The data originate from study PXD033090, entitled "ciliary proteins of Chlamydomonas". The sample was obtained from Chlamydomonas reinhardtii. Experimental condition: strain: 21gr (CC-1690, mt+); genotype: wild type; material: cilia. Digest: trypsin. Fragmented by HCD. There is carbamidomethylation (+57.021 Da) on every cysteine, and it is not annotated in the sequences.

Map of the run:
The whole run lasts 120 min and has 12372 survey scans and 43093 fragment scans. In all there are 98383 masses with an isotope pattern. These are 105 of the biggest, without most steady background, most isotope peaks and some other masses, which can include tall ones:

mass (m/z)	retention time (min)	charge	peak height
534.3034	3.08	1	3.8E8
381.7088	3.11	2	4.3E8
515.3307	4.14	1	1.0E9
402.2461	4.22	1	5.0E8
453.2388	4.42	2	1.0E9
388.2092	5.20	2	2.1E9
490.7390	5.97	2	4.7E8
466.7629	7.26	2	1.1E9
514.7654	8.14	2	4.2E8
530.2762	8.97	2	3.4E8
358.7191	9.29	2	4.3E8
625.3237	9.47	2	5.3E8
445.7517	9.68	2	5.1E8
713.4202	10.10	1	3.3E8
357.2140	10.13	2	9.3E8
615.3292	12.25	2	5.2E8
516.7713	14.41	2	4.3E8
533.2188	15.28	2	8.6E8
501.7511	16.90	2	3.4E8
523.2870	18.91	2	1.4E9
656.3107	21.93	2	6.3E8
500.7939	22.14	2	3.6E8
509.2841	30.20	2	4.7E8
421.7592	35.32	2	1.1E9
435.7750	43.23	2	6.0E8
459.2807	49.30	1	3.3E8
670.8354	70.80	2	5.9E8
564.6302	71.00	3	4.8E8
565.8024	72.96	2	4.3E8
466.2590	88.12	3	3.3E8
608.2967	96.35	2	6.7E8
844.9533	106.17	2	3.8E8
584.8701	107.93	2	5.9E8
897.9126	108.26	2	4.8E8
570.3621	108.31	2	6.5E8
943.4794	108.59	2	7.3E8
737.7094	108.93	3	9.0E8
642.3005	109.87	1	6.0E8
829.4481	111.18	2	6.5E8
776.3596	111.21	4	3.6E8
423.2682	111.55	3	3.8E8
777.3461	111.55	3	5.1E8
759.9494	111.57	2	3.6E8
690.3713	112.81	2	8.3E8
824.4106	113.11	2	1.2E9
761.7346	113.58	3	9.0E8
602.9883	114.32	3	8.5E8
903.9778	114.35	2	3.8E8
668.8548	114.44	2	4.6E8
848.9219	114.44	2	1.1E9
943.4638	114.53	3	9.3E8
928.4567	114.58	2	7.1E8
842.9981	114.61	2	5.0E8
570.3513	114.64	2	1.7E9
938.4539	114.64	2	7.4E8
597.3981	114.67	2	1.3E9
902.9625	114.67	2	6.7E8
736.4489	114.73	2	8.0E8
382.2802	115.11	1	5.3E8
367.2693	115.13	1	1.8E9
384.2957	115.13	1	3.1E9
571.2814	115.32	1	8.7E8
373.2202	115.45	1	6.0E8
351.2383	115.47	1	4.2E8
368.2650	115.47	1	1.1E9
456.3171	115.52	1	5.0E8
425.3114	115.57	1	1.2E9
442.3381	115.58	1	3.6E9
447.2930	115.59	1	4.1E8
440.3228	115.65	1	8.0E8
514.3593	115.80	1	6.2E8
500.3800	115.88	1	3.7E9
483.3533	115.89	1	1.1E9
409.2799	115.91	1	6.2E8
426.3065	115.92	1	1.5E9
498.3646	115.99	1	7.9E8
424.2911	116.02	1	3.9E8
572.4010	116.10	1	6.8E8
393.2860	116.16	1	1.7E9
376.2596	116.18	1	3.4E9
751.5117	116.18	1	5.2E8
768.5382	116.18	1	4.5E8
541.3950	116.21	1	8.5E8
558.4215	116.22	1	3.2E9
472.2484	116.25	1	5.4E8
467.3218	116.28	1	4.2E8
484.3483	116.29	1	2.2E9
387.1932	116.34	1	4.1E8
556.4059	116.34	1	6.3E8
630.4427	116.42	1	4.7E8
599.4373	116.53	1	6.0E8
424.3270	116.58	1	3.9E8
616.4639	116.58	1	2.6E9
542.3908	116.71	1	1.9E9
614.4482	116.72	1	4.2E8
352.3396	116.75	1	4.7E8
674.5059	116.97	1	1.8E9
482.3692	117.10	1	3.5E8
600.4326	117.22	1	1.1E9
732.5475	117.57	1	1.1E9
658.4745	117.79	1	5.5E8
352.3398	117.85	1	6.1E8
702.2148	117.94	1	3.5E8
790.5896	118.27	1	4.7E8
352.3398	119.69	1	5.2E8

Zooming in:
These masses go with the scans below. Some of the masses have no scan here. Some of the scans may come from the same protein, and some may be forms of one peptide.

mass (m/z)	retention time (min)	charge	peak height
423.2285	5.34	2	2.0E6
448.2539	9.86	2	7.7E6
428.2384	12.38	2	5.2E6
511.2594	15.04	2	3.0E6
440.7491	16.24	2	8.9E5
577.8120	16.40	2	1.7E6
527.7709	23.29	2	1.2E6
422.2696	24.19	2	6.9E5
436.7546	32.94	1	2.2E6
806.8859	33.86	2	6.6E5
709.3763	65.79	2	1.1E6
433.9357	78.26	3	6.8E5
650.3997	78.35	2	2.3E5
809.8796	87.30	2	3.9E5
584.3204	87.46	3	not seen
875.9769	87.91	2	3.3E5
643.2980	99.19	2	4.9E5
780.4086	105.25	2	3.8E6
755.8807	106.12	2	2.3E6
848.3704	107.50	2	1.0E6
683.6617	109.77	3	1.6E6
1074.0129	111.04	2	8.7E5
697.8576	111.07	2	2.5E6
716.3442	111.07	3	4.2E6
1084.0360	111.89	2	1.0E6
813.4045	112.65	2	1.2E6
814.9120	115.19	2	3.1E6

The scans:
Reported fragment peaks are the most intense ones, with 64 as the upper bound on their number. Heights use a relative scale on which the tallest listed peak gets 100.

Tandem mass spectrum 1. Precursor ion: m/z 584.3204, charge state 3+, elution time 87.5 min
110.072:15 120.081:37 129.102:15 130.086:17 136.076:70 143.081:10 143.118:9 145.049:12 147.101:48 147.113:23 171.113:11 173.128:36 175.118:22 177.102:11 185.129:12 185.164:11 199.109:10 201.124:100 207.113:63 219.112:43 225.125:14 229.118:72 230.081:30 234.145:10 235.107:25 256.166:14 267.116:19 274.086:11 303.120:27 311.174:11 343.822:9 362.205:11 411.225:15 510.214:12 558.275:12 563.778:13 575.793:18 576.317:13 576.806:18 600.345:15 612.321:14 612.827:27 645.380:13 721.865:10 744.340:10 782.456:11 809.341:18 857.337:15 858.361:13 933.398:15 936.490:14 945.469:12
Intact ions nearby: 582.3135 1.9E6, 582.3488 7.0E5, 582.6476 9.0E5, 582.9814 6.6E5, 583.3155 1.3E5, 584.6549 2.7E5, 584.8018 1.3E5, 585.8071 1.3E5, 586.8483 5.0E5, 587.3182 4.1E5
Fragment annotation:
m/z 147.113: y1 +K
m/z 234.145: y2 +S
m/z 362.205: y4 +AG
m/z 645.380: y7 +LAV
m/z 782.456: y8 +H
m/z 576.806: y13++
m/z 612.321: y14++ +A
m/z 229.118: b2 +DL
m/z 129.102: y1-H2O
m/z 130.086: y1-NH3
m/z 411.225: b4-H2O
m/z 201.124: a2
m/z 110.072: Imm-H
Best match: DLVTVAGGGAQHLAVAGSK - 90%
From: Heterokaryon incompatibility domain-containing protein (CHLRE_05g245700v5, A0A2K3DS63)

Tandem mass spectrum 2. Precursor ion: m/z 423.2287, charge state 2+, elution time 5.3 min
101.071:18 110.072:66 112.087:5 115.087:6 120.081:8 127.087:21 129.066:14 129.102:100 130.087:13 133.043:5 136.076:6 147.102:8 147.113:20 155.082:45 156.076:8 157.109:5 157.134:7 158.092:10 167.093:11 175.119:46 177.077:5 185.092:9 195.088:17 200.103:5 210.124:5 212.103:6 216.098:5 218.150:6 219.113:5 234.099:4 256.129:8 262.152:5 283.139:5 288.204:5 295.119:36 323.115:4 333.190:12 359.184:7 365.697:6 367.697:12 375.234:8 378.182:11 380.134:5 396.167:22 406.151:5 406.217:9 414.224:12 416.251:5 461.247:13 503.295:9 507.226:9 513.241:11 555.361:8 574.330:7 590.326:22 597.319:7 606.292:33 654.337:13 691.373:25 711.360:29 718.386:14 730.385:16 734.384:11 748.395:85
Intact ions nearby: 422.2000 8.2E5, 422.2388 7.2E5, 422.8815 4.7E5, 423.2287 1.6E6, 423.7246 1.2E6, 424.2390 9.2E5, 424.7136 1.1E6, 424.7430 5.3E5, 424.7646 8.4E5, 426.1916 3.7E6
Fragment annotation:
m/z 175.119: y1 +R
m/z 288.204: y2 +L
m/z 375.234: y3 +S
m/z 503.295: y4 +Q
m/z 590.326: y5 +S
m/z 691.373: y6 +T
m/z 748.395: y7 +G
m/z 155.082: b2 +PG
m/z 256.129: b3 +T
m/z 157.109: y1-H2O
m/z 158.092: y1-NH3
m/z 730.385: y7-H2O
m/z 365.697: y7-H2O++
m/z 127.087: a2
m/z 414.224: precursor-H2O++
m/z 101.071: Imm-Q
m/z 112.087: Imm-R-NH3
Best match: PGTSQSLR - 99%
From: Uncharacterized protein (CHLRE_17g732150v5, A8JFD9)

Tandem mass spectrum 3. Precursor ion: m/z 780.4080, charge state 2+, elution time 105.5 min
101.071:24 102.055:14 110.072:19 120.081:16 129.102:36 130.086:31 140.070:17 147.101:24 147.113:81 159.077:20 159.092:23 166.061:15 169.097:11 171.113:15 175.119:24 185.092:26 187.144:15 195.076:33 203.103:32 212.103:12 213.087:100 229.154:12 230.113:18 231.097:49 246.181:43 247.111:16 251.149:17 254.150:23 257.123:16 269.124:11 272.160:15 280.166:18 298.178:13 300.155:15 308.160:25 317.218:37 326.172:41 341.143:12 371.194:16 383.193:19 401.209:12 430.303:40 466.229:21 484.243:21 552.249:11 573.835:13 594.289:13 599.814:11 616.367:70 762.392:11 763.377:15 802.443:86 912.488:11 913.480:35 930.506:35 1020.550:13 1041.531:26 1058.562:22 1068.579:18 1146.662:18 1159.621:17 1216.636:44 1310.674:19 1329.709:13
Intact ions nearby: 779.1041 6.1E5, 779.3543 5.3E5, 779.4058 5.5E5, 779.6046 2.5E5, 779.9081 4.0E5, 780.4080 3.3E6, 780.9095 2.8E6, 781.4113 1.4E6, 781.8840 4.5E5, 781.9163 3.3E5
Fragment annotation:
m/z 147.113: y1 +K
m/z 246.181: y2 +V
m/z 317.218: y3 +A
m/z 430.303: y4 +L
m/z 616.367: y6 +GE
m/z 802.443: y7 +W
m/z 930.506: y8 +Q
m/z 1058.562: y9 +Q
m/z 1159.621: y10 +T
m/z 1216.636: y11 +G
m/z 1329.709: y12 +L
m/z 231.097: b2 +ET
m/z 401.209: b4 +LG
m/z 129.102: y1-H2O
m/z 130.086: y1-NH3
m/z 229.154: y2-NH3
m/z 912.488: y8-H2O
m/z 913.480: y8-NH3
m/z 1041.531: y9-NH3
m/z 599.814: y11-H2O++
m/z 213.087: b2-H2O
m/z 326.172: b3-H2O
m/z 383.193: b4-H2O
m/z 484.243: b5-H2O
m/z 102.055: a1
m/z 203.103: a2
m/z 159.077: internal GT
m/z 171.113: internal LG
m/z 212.103: internal TQ-H2O
m/z 230.113: internal TQ
m/z 254.150: internal TLG-H2O
m/z 257.123: internal QQ
m/z 272.160: internal TLG
m/z 300.155: internal GEL
m/z 371.194: internal GELA
m/z 101.071: Imm-Q
m/z 159.092: Imm-W
Best match: ETLGTQQWGELAVK - 99%
From: Flagellar associated protein (CHLRE_03g145387v5, A0A2K3DV98)

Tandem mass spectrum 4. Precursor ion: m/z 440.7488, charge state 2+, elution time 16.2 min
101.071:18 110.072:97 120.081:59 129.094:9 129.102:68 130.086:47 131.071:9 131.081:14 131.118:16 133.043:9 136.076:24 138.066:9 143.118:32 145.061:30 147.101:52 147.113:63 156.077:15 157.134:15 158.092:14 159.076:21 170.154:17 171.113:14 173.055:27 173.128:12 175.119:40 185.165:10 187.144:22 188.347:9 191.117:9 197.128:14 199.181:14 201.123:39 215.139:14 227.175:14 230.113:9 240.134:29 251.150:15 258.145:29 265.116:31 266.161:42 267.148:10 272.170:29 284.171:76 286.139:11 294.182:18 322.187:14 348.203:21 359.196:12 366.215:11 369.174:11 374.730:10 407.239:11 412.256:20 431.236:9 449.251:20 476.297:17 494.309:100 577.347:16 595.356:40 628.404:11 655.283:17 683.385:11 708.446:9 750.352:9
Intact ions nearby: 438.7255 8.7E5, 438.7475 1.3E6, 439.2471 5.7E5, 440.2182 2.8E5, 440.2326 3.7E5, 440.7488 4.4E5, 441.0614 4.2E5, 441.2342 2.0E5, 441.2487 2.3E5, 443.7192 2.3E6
Fragment annotation:
m/z 147.113: y1 +K
m/z 284.171: y2 +H
m/z 494.309: y4 +PL
m/z 595.356: y5 +T
m/z 708.446: y6 +L
m/z 173.055: b2 +DG
m/z 286.139: b3 +L
m/z 129.102: y1-H2O
m/z 130.086: y1-NH3
m/z 266.161: y2-H2O
m/z 267.148: y2-NH3
m/z 476.297: y4-H2O
m/z 577.347: y5-H2O
m/z 369.174: b4-H2O
m/z 145.061: a2
m/z 258.145: a3
m/z 348.203: internal PLH
m/z 449.251: internal TPLH
m/z 110.072: Imm-H
Best match: DGLTPLHK - 98%
From: Heterokaryon incompatibility domain-containing protein (CHLRE_05g245700v5, A0A2K3DS63)

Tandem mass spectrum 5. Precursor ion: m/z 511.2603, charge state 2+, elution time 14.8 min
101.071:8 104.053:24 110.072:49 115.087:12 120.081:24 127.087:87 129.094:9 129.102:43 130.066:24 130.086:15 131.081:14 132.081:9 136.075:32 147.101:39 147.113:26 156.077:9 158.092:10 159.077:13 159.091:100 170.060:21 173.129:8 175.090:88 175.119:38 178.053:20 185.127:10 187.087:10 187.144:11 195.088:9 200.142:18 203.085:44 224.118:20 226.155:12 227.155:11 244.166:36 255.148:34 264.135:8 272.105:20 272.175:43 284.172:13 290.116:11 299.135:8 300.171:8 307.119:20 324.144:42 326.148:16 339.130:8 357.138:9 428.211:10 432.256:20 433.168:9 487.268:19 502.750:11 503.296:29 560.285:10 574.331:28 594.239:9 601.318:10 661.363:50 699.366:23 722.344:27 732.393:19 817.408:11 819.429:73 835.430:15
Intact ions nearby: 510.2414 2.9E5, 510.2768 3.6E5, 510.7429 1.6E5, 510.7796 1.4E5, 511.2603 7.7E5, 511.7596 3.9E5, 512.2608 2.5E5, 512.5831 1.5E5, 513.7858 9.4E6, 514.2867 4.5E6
Fragment annotation:
m/z 175.119: y1 +R
m/z 432.256: y4 +GSL
m/z 503.296: y5 +A
m/z 574.331: y6 +A
m/z 661.363: y7 +S
m/z 732.393: y8 +A
m/z 819.429: y9 +S
m/z 203.085: b2 +AM
m/z 290.116: b3 +S
m/z 158.092: y1-NH3
m/z 272.105: b3-H2O
m/z 175.090: a2
m/z 502.750: precursor-NH3++
m/z 104.053: Imm-M
Best match: AMSASAAGSLR - 99%
From: Uncharacterized protein (CHLRE_17g732150v5, A8JFD9)

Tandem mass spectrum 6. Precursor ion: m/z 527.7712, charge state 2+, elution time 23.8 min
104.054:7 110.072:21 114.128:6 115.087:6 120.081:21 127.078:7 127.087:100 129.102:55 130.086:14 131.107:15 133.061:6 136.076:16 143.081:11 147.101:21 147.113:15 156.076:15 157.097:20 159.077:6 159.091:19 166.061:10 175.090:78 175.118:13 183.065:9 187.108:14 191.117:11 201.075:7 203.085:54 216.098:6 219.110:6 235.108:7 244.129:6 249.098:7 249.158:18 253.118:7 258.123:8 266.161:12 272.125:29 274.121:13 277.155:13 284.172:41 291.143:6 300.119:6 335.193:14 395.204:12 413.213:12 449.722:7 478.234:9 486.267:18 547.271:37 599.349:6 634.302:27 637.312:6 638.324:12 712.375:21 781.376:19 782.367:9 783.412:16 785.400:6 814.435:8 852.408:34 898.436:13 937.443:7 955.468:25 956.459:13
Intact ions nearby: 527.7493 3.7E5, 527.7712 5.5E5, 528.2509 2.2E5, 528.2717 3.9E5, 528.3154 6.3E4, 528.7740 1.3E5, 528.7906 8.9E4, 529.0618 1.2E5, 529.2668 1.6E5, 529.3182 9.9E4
Fragment annotation:
m/z 147.113: y1 +K
m/z 284.172: y2 +H
m/z 413.213: y3 +E
m/z 712.375: y5 +WL
m/z 783.412: y6 +A
m/z 898.436: y7 +D
m/z 449.722: y7++
m/z 955.468: y8 +G
m/z 478.234: y8++
m/z 157.097: b2 +VG
m/z 272.125: b3 +D
m/z 130.086: y1-NH3
m/z 266.161: y2-H2O
m/z 395.204: y3-H2O
m/z 937.443: y8-H2O
m/z 129.102: a2
m/z 244.129: a3
m/z 110.072: Imm-H
m/z 159.091: Imm-W
Best match: VGDAWLEHK - 99%
From: Flagellar associated protein (CHLRE_03g145387v5, A0A2K3DV98)
Likely also present: AMAFSPDSTK, 2+, precursor 527.75. Ions: b2 203.085, b3 274.121, y3 335.193, y5 547.271, y6 634.302, y7 781.376, y8 852.408

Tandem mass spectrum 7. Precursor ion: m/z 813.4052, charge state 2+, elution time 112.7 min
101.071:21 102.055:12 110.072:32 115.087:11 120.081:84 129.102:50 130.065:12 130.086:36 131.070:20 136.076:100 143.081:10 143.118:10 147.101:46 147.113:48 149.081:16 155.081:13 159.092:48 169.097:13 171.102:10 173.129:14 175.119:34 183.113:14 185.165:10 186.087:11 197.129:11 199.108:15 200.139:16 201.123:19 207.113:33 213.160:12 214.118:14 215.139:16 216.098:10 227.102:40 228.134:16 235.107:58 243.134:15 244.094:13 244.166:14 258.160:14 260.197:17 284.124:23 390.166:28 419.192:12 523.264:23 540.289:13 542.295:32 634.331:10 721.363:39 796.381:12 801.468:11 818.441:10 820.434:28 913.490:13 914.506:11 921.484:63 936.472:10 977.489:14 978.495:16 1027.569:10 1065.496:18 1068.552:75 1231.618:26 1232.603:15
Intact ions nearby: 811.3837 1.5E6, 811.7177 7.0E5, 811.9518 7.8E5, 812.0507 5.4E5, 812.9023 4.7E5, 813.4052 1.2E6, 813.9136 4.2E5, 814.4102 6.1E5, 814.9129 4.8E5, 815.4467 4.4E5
Fragment annotation:
m/z 147.113: y1 +K
m/z 936.472: y9
m/z 1065.496: y10 +E
m/z 235.107: b2 +YA
m/z 129.102: y1-H2O
m/z 130.086: y1-NH3
m/z 207.113: a2
m/z 101.071: Imm-Q
m/z 102.055: Imm-E
m/z 136.076: Imm-Y
Best match: YAVNIEAAMGQMTVK - 90%
From: Flagellar associated protein (CHLRE_03g145387v5, A0A2K3DV98)

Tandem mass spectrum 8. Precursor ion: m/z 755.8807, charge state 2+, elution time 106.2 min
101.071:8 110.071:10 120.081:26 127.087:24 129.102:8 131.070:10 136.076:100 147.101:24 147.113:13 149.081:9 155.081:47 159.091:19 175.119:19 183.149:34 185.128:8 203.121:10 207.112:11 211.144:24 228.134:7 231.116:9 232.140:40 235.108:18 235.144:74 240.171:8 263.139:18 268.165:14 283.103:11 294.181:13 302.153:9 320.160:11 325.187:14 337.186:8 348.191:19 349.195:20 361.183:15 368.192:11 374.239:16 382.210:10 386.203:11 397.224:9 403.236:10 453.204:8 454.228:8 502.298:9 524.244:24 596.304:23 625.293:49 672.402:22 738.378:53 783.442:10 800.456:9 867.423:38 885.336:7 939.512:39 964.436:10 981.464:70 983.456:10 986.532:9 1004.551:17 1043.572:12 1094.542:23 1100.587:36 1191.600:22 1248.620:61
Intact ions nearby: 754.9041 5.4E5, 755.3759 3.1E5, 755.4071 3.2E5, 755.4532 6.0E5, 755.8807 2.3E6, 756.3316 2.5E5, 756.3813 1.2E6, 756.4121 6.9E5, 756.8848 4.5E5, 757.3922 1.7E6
Fragment annotation:
m/z 175.119: y1 +R
m/z 232.140: y2 +G
m/z 361.183: y3 +E
m/z 524.244: y4 +Y
m/z 625.293: y5 +T
m/z 738.378: y6 +L
m/z 867.423: y7 +E
m/z 981.464: y8 +N
m/z 1094.542: y9 +L
m/z 1191.600: y10 +P
m/z 596.304: y10++
m/z 1248.620: y11 +G
m/z 263.139: b2 +VY
m/z 320.160: b3 +G
m/z 964.436: y8-NH3
m/z 302.153: b3-H2O
m/z 235.144: a2
m/z 127.087: internal GP-CO
m/z 155.081: internal GP
m/z 183.149: internal PL-CO
m/z 211.144: internal PL
m/z 228.134: internal LN
m/z 268.165: internal GPL
m/z 325.187: internal PLN
m/z 382.210: internal GPLN
m/z 454.228: internal PLNE
m/z 136.076: Imm-Y
Best match: VYGPLNELTYEGR - 99%
From: Flagellar associated protein (CHLRE_03g145387v5, A0A2K3DV98)

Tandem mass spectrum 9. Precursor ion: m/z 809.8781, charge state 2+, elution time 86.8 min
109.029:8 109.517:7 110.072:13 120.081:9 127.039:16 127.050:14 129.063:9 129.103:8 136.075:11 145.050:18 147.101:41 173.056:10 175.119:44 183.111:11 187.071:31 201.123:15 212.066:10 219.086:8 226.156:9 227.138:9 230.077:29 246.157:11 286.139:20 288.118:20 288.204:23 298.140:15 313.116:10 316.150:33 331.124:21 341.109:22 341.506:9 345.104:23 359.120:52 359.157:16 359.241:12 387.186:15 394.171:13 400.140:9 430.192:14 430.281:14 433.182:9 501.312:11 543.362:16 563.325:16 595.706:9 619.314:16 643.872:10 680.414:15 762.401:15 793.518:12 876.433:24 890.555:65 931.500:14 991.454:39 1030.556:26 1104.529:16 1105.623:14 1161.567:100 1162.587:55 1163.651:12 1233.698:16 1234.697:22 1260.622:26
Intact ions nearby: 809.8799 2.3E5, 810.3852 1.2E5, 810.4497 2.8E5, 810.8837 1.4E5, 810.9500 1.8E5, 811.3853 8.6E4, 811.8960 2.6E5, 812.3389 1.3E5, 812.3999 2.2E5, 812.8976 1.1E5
Fragment annotation:
m/z 175.119: y1 +R
m/z 288.204: y2 +L
m/z 501.312: y4 +NV
m/z 762.401: y6 +TC
m/z 876.433: y7 +N
m/z 991.454: y8 +D
m/z 1104.529: y9 +L
m/z 1161.567: y10 +G
m/z 1260.622: y11 +V
m/z 173.056: b2 +N[Deamidated]G
m/z 230.077: b3 +G
m/z 359.120: b4 +E
m/z 212.066: b3-H2O
m/z 341.109: b4-H2O
m/z 331.124: a4
m/z 286.139: internal GEV
Best match: N[Deamidated]GGEVGLDNTCNVLR - 98%
From: Uncharacterized protein (CHLRE_17g732150v5, A8JFD9)

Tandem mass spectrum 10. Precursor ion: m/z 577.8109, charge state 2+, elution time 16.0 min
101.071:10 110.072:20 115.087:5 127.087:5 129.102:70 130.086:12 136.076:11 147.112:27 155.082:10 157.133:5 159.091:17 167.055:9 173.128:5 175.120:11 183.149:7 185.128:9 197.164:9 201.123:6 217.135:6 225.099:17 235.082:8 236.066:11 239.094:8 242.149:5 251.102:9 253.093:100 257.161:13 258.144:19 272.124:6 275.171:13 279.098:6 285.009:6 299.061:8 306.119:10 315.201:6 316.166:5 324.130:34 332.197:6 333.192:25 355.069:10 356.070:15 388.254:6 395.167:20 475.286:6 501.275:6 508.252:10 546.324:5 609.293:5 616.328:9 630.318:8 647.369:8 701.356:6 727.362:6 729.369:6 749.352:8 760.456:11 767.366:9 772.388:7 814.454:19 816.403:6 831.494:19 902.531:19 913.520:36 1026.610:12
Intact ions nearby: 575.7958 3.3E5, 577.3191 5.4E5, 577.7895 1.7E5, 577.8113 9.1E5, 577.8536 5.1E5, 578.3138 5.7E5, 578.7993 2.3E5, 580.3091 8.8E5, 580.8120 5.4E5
Fragment annotation:
m/z 147.112: y1 +K
m/z 275.171: y2 +Q
m/z 388.254: y3 +I
m/z 475.286: y4 +S
m/z 546.324: y5 +A
m/z 647.369: y6 +T
m/z 760.456: y7 +L
m/z 831.494: y8 +A
m/z 902.531: y9 +A
m/z 253.093: b2 +DH
m/z 324.130: b3 +A
m/z 395.167: b4 +A
m/z 508.252: b5 +L
m/z 609.293: b6 +T
m/z 767.366: b8 +AS
m/z 129.102: y1-H2O
m/z 130.086: y1-NH3
m/z 257.161: y2-H2O
m/z 258.144: y2-NH3
m/z 235.082: b2-H2O
m/z 306.119: b3-H2O
m/z 749.352: b8-H2O
m/z 225.099: a2
m/z 157.133: internal AL-CO
m/z 173.128: internal SI-CO
m/z 185.128: internal AL
m/z 201.123: internal SI
m/z 242.149: internal IQ
m/z 101.071: Imm-Q
m/z 110.072: Imm-H
Best match: DHAALTASIQK - 99%
From: Flagellar associated protein (CHLRE_03g145387v5, A0A2K3DV98)

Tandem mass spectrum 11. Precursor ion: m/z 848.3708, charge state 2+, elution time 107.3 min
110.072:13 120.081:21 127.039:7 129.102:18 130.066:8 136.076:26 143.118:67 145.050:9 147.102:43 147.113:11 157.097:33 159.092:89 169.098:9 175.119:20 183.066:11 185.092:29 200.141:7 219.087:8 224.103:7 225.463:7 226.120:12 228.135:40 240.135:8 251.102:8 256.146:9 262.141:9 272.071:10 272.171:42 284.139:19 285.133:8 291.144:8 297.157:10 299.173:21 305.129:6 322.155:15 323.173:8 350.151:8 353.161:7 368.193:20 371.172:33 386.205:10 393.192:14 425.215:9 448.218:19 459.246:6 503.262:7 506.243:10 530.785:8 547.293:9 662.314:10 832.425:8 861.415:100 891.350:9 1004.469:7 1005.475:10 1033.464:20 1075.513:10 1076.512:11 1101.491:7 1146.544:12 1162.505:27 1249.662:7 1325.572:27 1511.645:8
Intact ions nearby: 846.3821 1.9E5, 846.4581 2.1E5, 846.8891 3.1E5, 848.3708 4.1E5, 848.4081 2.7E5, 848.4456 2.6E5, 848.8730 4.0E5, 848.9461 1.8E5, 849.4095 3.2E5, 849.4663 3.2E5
Fragment annotation:
m/z 175.119: y1 +R
m/z 393.192: y3 +SM
m/z 861.415: y7
m/z 1033.464: y9 +GD
m/z 1162.505: y10 +E
m/z 1325.572: y11 +Y
m/z 1511.645: y12 +W
m/z 185.092: b2 +SP
m/z 371.172: b3 +W
m/z 353.161: b3-H2O
m/z 157.097: a2
m/z 136.076: Imm-Y
m/z 159.092: Imm-W
Best match: SPWYEGDPELESMR - 99%
From: Flagellar associated protein (CHLRE_03g145387v5, A0A2K3DV98)

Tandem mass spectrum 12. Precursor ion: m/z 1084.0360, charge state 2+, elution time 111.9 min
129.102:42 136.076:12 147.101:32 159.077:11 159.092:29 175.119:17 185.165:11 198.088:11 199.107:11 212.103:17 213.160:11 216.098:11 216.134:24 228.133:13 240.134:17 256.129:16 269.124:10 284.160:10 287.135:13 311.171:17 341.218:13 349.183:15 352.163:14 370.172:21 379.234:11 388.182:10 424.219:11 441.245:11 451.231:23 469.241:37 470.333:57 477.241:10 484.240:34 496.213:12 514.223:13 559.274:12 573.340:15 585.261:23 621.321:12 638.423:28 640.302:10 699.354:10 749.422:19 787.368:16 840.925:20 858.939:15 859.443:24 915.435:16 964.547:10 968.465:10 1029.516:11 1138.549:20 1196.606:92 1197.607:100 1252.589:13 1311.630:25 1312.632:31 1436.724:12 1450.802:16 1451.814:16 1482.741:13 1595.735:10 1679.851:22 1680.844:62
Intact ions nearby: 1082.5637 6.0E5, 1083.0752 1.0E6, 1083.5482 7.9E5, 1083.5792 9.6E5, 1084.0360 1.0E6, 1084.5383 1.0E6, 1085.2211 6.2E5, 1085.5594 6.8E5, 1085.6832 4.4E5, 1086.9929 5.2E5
Fragment annotation:
m/z 175.119: y1 +R
m/z 349.183: y3 +SS
m/z 477.241: y4 +Q
m/z 640.302: y5 +Y
m/z 787.368: y6 +F
m/z 1029.516: y8 +LQ[Deamidated]
m/z 1197.607: y10 +PA
m/z 1312.632: y11 +D
m/z 1482.741: y13 +GI
m/z 1680.844: y15 +PT
m/z 840.925: y15++
m/z 240.134: b3-H2O
m/z 311.171: b4-H2O
m/z 469.241: b6-H2O
m/z 129.102: a2
m/z 136.076: Imm-Y
Best match: VGTAGTPTGIDPALQ[Deamidated]FYQSSR - 65%
From: Uncharacterized protein (CHLRE_17g732150v5, A8JFD9), if the peptide is right

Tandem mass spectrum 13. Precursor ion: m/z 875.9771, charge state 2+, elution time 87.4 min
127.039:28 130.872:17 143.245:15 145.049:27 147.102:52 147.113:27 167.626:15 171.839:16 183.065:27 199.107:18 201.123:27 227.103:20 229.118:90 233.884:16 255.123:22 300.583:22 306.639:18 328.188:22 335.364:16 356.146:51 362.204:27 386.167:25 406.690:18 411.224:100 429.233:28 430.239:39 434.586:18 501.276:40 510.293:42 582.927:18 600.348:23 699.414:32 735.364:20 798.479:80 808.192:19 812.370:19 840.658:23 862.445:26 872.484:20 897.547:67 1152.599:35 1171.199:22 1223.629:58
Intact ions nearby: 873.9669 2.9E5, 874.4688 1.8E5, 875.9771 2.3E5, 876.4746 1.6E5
Same neutral mass as scan 1, at another charge and at about the same time. Recurring here: scan 1's b2, y1 and y4.
Fragment annotation:
m/z 147.113: y1 +K
m/z 362.204: y4 +AGS
m/z 1152.599: y13
m/z 1223.629: y14 +A
m/z 229.118: b2 +DL
m/z 328.188: b3 +V
m/z 429.233: b4 +T
m/z 411.224: b4-H2O
m/z 510.293: b5-H2O
m/z 201.123: a2
Best match: DLVTVAGGGAQHLAVAGSK - 90%
From: Heterokaryon incompatibility domain-containing protein (CHLRE_05g245700v5, A0A2K3DS63)

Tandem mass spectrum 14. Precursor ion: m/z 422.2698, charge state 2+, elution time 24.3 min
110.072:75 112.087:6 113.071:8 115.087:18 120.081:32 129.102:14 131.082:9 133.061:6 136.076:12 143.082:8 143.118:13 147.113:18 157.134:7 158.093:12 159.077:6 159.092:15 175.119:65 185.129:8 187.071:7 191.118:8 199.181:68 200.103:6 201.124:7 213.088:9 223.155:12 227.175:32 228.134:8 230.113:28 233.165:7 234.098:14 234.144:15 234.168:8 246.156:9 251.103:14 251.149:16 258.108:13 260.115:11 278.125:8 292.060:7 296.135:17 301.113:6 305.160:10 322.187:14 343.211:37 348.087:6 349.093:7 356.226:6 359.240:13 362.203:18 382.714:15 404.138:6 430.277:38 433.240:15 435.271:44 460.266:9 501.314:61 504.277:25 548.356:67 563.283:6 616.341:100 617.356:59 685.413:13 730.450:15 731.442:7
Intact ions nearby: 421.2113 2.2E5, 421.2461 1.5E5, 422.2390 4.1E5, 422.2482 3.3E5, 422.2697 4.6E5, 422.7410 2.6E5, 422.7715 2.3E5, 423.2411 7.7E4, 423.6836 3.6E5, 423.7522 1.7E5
Fragment annotation:
m/z 147.113: y1 +K
m/z 234.144: y2 +S
m/z 362.203: y4 +GA
m/z 433.240: y5 +A
m/z 504.277: y6 +A
m/z 617.356: y7 +L
m/z 730.450: y8 +L
m/z 227.175: b2 +IL
m/z 129.102: y1-H2O
m/z 199.181: a2
m/z 200.103: internal AAG
Best match: ILLAAGASK - 99%
From: Heterokaryon incompatibility domain-containing protein (CHLRE_05g245700v5, A0A2K3DS63)
Likely also present: GGIDAAIAR, 2+, precursor 422.24. Ions: y1 175.119, b3 228.134, y2 246.156, y3 359.240, y4 430.277, y5 501.314, y6 616.341

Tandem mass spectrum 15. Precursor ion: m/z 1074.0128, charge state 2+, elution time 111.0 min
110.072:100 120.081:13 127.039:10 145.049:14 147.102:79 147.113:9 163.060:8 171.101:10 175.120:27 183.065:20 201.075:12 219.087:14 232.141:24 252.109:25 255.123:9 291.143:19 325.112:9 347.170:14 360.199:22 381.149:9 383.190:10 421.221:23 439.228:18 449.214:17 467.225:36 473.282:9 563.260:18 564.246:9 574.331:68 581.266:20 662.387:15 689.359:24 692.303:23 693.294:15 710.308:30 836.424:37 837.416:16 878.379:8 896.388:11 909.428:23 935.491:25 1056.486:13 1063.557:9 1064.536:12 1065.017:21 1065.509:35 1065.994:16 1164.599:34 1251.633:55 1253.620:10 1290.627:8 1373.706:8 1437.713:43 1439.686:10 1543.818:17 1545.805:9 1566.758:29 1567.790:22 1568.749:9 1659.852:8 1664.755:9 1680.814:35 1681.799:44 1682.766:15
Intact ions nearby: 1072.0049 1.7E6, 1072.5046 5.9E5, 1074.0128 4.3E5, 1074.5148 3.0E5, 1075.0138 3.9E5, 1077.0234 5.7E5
Fragment annotation:
m/z 175.120: y1 +R
m/z 232.141: y2 +G
m/z 360.199: y3 +Q
m/z 473.282: y4 +I
m/z 574.331: y5 +T
m/z 689.359: y6 +D
m/z 836.424: y7 +F
m/z 935.491: y8 +V
m/z 1063.557: y9 +Q
m/z 1164.599: y10 +T
m/z 1251.633: y11 +S
m/z 1437.713: y12 +W
m/z 1566.758: y13 +E
m/z 1680.814: y14 +N
m/z 909.428: y15++ +H
m/z 467.225: b4
m/z 581.266: b5 +N
m/z 710.308: b6 +E
m/z 896.388: b7 +W
m/z 449.214: b4-H2O
m/z 563.260: b5-H2O
m/z 564.246: b5-NH3
m/z 692.303: b6-H2O
m/z 693.294: b6-NH3
m/z 878.379: b7-H2O
m/z 439.228: a4
m/z 1065.017: precursor-H2O++
m/z 1065.509: precursor-NH3++
m/z 252.109: internal HN
m/z 381.149: internal HNE
m/z 110.072: Imm-H
m/z 120.081: Imm-F
Best match: ESLHNEWSTQVFDTIQGR - 99%
From: Flagellar associated protein (CHLRE_03g145387v5, A0A2K3DV98)

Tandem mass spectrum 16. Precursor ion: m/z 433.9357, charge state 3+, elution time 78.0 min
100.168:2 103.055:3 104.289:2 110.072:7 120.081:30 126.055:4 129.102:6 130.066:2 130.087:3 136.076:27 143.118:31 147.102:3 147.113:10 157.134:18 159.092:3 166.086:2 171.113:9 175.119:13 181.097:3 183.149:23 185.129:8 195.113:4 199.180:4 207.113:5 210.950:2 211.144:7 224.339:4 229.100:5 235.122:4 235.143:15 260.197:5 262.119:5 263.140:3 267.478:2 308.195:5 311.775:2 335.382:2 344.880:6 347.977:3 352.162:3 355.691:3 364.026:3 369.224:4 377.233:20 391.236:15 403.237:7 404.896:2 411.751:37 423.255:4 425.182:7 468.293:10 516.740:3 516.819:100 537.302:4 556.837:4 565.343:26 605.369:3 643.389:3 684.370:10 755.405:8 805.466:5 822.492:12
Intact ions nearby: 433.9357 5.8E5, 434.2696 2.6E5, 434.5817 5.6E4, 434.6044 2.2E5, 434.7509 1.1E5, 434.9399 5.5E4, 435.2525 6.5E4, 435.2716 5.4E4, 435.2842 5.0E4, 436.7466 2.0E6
Fragment annotation:
m/z 175.119: y1 +R
m/z 369.224: y3 +PP
m/z 822.492: y7
m/z 411.751: y7++
m/z 468.293: y8++ +L
m/z 516.819: y9++ +P
m/z 344.880: y9+++
m/z 565.343: y10++ +P
m/z 377.233: y10+++
m/z 171.113: b2 +AV
m/z 805.466: y7-NH3
m/z 403.237: y7-NH3++
m/z 556.837: y10-NH3++
m/z 143.118: a2
m/z 183.149: internal PL-CO
m/z 195.113: internal PP
m/z 211.144: internal PL
m/z 308.195: internal PPL
m/z 605.369: internal PPLPTV
Best match: AVPPLPTVRPPR - 99%
From: Flagellar associated protein (CHLRE_03g145387v5, A0A2K3DV98)

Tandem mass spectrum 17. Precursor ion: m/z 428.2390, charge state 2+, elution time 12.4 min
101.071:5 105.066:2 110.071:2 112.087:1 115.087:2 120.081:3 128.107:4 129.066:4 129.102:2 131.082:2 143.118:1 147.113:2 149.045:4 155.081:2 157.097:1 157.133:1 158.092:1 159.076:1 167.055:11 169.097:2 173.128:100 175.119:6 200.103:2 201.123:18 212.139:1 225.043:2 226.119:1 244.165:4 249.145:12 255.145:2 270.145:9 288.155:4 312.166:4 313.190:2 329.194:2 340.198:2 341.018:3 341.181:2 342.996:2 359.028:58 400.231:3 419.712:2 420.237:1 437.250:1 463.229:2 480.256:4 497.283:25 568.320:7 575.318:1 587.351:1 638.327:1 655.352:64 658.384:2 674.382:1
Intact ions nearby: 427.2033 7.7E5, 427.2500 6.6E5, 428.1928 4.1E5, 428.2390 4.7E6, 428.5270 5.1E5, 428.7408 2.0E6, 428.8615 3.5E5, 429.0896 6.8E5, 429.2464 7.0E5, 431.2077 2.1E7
Fragment annotation:
m/z 175.119: y1 +R
m/z 329.194: y3 +GP
m/z 400.231: y4 +A
m/z 497.283: y5 +P
m/z 249.145: y5++
m/z 568.320: y6 +A
m/z 655.352: y7 +S
m/z 201.123: b2 +SI
m/z 288.155: b3 +S
m/z 158.092: y1-NH3
m/z 255.145: y2-NH3
m/z 312.166: y3-NH3
m/z 480.256: y5-NH3
m/z 638.327: y7-NH3
m/z 270.145: b3-H2O
m/z 341.181: b4-H2O
m/z 173.128: a2
m/z 101.071: internal AG-CO
m/z 129.066: internal AG
m/z 131.082: internal SA-CO
m/z 155.081: internal GP
m/z 159.076: internal SA
m/z 169.097: internal AP
m/z 226.119: internal PAG
m/z 112.087: Imm-R-NH3
Best match: SISAPAGPR - 99%
From: Flagellar associated protein (CHLRE_03g145387v5, A0A2K3DV98)

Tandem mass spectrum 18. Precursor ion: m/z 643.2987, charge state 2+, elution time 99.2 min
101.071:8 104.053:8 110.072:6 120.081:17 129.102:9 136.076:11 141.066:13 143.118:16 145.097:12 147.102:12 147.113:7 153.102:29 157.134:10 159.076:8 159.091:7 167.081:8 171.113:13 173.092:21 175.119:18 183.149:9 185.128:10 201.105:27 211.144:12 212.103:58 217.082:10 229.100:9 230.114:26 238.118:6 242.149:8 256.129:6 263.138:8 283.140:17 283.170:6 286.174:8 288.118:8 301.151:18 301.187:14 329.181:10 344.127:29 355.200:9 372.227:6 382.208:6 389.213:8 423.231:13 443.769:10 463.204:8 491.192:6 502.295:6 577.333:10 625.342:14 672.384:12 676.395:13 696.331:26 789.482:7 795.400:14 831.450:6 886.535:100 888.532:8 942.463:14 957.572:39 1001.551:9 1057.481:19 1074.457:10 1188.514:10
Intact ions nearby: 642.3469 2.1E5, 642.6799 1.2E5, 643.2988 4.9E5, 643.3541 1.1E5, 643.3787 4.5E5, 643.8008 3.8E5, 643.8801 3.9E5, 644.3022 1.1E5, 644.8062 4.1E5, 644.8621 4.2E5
Fragment annotation:
m/z 175.119: y1 +R
m/z 423.231: y3 +TF
m/z 696.331: y6 +GTD
m/z 795.400: y7 +V
m/z 942.463: y8 +F
m/z 1057.481: y9 +D
m/z 1188.514: y10 +M
m/z 229.100: b2 +PM
m/z 344.127: b3 +D
m/z 491.192: b4 +F
m/z 201.105: a2
m/z 104.053: Imm-M
m/z 120.081: Imm-F
Best match: PMDFVGTDTFR - 99%
From: Uncharacterized protein (CHLRE_17g732150v5, A8JFD9)

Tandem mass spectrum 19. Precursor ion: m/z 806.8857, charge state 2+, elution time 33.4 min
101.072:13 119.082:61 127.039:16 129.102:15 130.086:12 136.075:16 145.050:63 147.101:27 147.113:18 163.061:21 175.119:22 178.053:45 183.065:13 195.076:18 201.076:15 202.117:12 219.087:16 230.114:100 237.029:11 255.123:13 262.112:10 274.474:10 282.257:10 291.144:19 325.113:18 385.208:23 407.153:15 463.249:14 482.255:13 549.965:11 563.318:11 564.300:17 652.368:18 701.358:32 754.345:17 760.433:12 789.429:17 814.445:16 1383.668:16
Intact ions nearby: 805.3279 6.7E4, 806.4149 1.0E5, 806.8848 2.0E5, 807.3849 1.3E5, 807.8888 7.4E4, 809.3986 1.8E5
Fragment annotation:
m/z 147.113: y1 +K
m/z 463.249: y4 +TNT
m/z 564.300: y5 +T
m/z 701.358: y6 +H
m/z 814.445: y7 +L
m/z 1383.668: y11
m/z 230.114: b2 +TQ
m/z 129.102: y1-H2O
m/z 130.086: y1-NH3
m/z 202.117: a2
m/z 407.153: internal QYD
m/z 101.072: Imm-Q
m/z 136.075: Imm-Y
Best match: TQYDQYLHTTNTK - 99%
From: Flagellar associated protein (CHLRE_03g145387v5, A0A2K3DV98)

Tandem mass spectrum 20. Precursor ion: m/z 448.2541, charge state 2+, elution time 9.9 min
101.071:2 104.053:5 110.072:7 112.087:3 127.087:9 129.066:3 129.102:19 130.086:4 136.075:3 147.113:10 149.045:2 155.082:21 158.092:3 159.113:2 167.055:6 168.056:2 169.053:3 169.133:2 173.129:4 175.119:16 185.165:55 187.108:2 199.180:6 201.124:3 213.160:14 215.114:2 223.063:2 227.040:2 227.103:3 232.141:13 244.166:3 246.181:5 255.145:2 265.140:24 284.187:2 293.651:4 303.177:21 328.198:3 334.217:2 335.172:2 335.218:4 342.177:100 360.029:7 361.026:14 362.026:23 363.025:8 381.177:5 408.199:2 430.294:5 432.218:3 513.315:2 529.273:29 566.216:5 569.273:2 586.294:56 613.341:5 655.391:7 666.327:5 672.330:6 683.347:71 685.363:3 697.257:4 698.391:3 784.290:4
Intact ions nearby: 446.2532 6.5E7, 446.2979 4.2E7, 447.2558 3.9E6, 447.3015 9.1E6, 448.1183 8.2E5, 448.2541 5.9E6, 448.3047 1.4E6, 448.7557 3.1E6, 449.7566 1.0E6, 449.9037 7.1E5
Fragment annotation:
m/z 175.119: y1 +R
m/z 303.177: y2 +Q
m/z 432.218: y3 +E
m/z 529.273: y4 +P
m/z 265.140: y4++
m/z 586.294: y5 +G
m/z 293.651: y5++
m/z 683.347: y6 +P
m/z 342.177: y6++
m/z 213.160: b2 +IV
m/z 158.092: y1-NH3
m/z 569.273: y5-NH3
m/z 666.327: y6-NH3
m/z 185.165: a2
m/z 127.087: internal PG-CO
m/z 155.082: internal PG
m/z 227.103: internal PE
m/z 381.177: internal PGPE
m/z 101.071: Imm-Q
m/z 112.087: Imm-R-NH3
Best match: IVPGPEQR - 99%
From: Flagellar associated protein (CHLRE_03g145387v5, A0A2K3DV98)

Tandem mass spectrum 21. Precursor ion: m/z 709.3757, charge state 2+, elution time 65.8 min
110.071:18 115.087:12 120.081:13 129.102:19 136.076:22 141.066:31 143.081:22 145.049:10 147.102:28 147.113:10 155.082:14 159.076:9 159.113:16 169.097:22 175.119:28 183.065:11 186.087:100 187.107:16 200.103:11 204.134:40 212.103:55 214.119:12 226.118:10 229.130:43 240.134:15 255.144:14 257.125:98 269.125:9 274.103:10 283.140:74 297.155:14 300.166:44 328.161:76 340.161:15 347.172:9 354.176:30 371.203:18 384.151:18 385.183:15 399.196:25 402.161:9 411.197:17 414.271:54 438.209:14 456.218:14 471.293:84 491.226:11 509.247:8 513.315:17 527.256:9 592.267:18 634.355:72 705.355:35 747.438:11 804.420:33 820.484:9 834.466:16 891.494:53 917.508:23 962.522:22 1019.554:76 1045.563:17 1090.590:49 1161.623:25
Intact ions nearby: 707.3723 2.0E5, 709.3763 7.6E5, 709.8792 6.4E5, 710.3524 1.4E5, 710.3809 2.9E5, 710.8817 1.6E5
Fragment annotation:
m/z 147.113: y1 +K
m/z 204.134: y2 +G
m/z 414.271: y4 +PL
m/z 471.293: y5 +G
m/z 634.355: y6 +Y
m/z 747.438: y7 +I
m/z 834.466: y8 +S
m/z 891.494: y9 +G
m/z 962.522: y10 +A
m/z 1019.554: y11 +G
m/z 1090.590: y12 +A
m/z 1161.623: y13 +A
m/z 186.087: b3 +GGA
m/z 257.125: b4 +A
m/z 328.161: b5 +A
m/z 399.196: b6 +A
m/z 456.218: b7 +G
m/z 527.256: b8 +A
m/z 129.102: y1-H2O
m/z 187.107: y2-NH3
m/z 438.209: b7-H2O
m/z 509.247: b8-H2O
m/z 229.130: a4
m/z 300.166: a5
m/z 371.203: a6
m/z 115.087: internal AA-CO
m/z 143.081: internal AA
m/z 155.082: internal GP
m/z 200.103: internal GAA
m/z 214.119: internal AAA
m/z 136.076: Imm-Y
Best match: GGAAAAGAGSIYGPLGK - 99%
From: Flagellar associated protein (CHLRE_03g145387v5, A0A2K3DV98)

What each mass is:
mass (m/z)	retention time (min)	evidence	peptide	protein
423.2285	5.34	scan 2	PGTSQSLR	Uncharacterized protein (A8JFD9)
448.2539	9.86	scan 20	IVPGPEQR	Flagellar associated protein (A0A2K3DV98)
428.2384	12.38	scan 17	SISAPAGPR	Flagellar associated protein (A0A2K3DV98)
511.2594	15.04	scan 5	AMSASAAGSLR	Uncharacterized protein (A8JFD9)
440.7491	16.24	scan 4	DGLTPLHK	Heterokaryon incompatibility domain-containing protein (A0A2K3DS63)
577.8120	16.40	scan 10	DHAALTASIQK	Flagellar associated protein (A0A2K3DV98)
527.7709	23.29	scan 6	VGDAWLEHK	Flagellar associated protein (A0A2K3DV98)
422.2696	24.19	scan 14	ILLAAGASK	Heterokaryon incompatibility domain-containing protein (A0A2K3DS63)
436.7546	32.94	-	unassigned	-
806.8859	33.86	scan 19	TQYDQYLHTTNTK	Flagellar associated protein (A0A2K3DV98)
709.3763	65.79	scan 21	GGAAAAGAGSIYGPLGK	Flagellar associated protein (A0A2K3DV98)
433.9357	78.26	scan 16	AVPPLPTVRPPR	Flagellar associated protein (A0A2K3DV98)
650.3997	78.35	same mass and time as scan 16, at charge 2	AVPPLPTVRPPR	Flagellar associated protein (A0A2K3DV98)
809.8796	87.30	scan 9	N[Deamidated]GGEVGLDNTCNVLR	Uncharacterized protein (A8JFD9)
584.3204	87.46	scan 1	DLVTVAGGGAQHLAVAGSK	Heterokaryon incompatibility domain-containing protein (A0A2K3DS63)
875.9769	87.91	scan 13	DLVTVAGGGAQHLAVAGSK	Heterokaryon incompatibility domain-containing protein (A0A2K3DS63)
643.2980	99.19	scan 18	PMDFVGTDTFR	Uncharacterized protein (A8JFD9)
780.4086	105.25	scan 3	ETLGTQQWGELAVK	Flagellar associated protein (A0A2K3DV98)
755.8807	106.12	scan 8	VYGPLNELTYEGR	Flagellar associated protein (A0A2K3DV98)
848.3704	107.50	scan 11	SPWYEGDPELESMR	Flagellar associated protein (A0A2K3DV98)
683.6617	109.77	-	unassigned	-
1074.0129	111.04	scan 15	ESLHNEWSTQVFDTIQGR	Flagellar associated protein (A0A2K3DV98)
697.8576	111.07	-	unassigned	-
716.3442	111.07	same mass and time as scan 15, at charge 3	ESLHNEWSTQVFDTIQGR	Flagellar associated protein (A0A2K3DV98)
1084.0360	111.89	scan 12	VGTAGTPTGIDPALQ[Deamidated]FYQSSR (uncertain)	Uncharacterized protein (A8JFD9), if the peptide is right
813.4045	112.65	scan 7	YAVNIEAAMGQMTVK	Flagellar associated protein (A0A2K3DV98)
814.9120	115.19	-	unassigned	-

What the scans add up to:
- Scans 1, 4, 13 and 14: 3 peptides of Heterokaryon incompatibility domain-containing protein (CHLRE_05g245700v5, A0A2K3DS63). These scans cover residues 543-561, 710-718 and 856-863 of its 1240 residues.
- Scans 2, 5, 9 and 18: 4 peptides of Uncharacterized protein (CHLRE_17g732150v5, A8JFD9). These scans cover residues 4-11, 43-53, 61-71 and 88-102 of its 203 residues. Scan 12 may belong here too.
- Scans 3, 6, 7, 8, 10, 11, 15, 16, 17, 19, 20 and 21: 12 peptides of Flagellar associated protein (CHLRE_03g145387v5, A0A2K3DV98). These scans cover residues 15-27, 40-62, 79-89, 139-156, 175-187, 250-280, 335-342, 462-470, 488-499 and 506-520 of its 528 residues.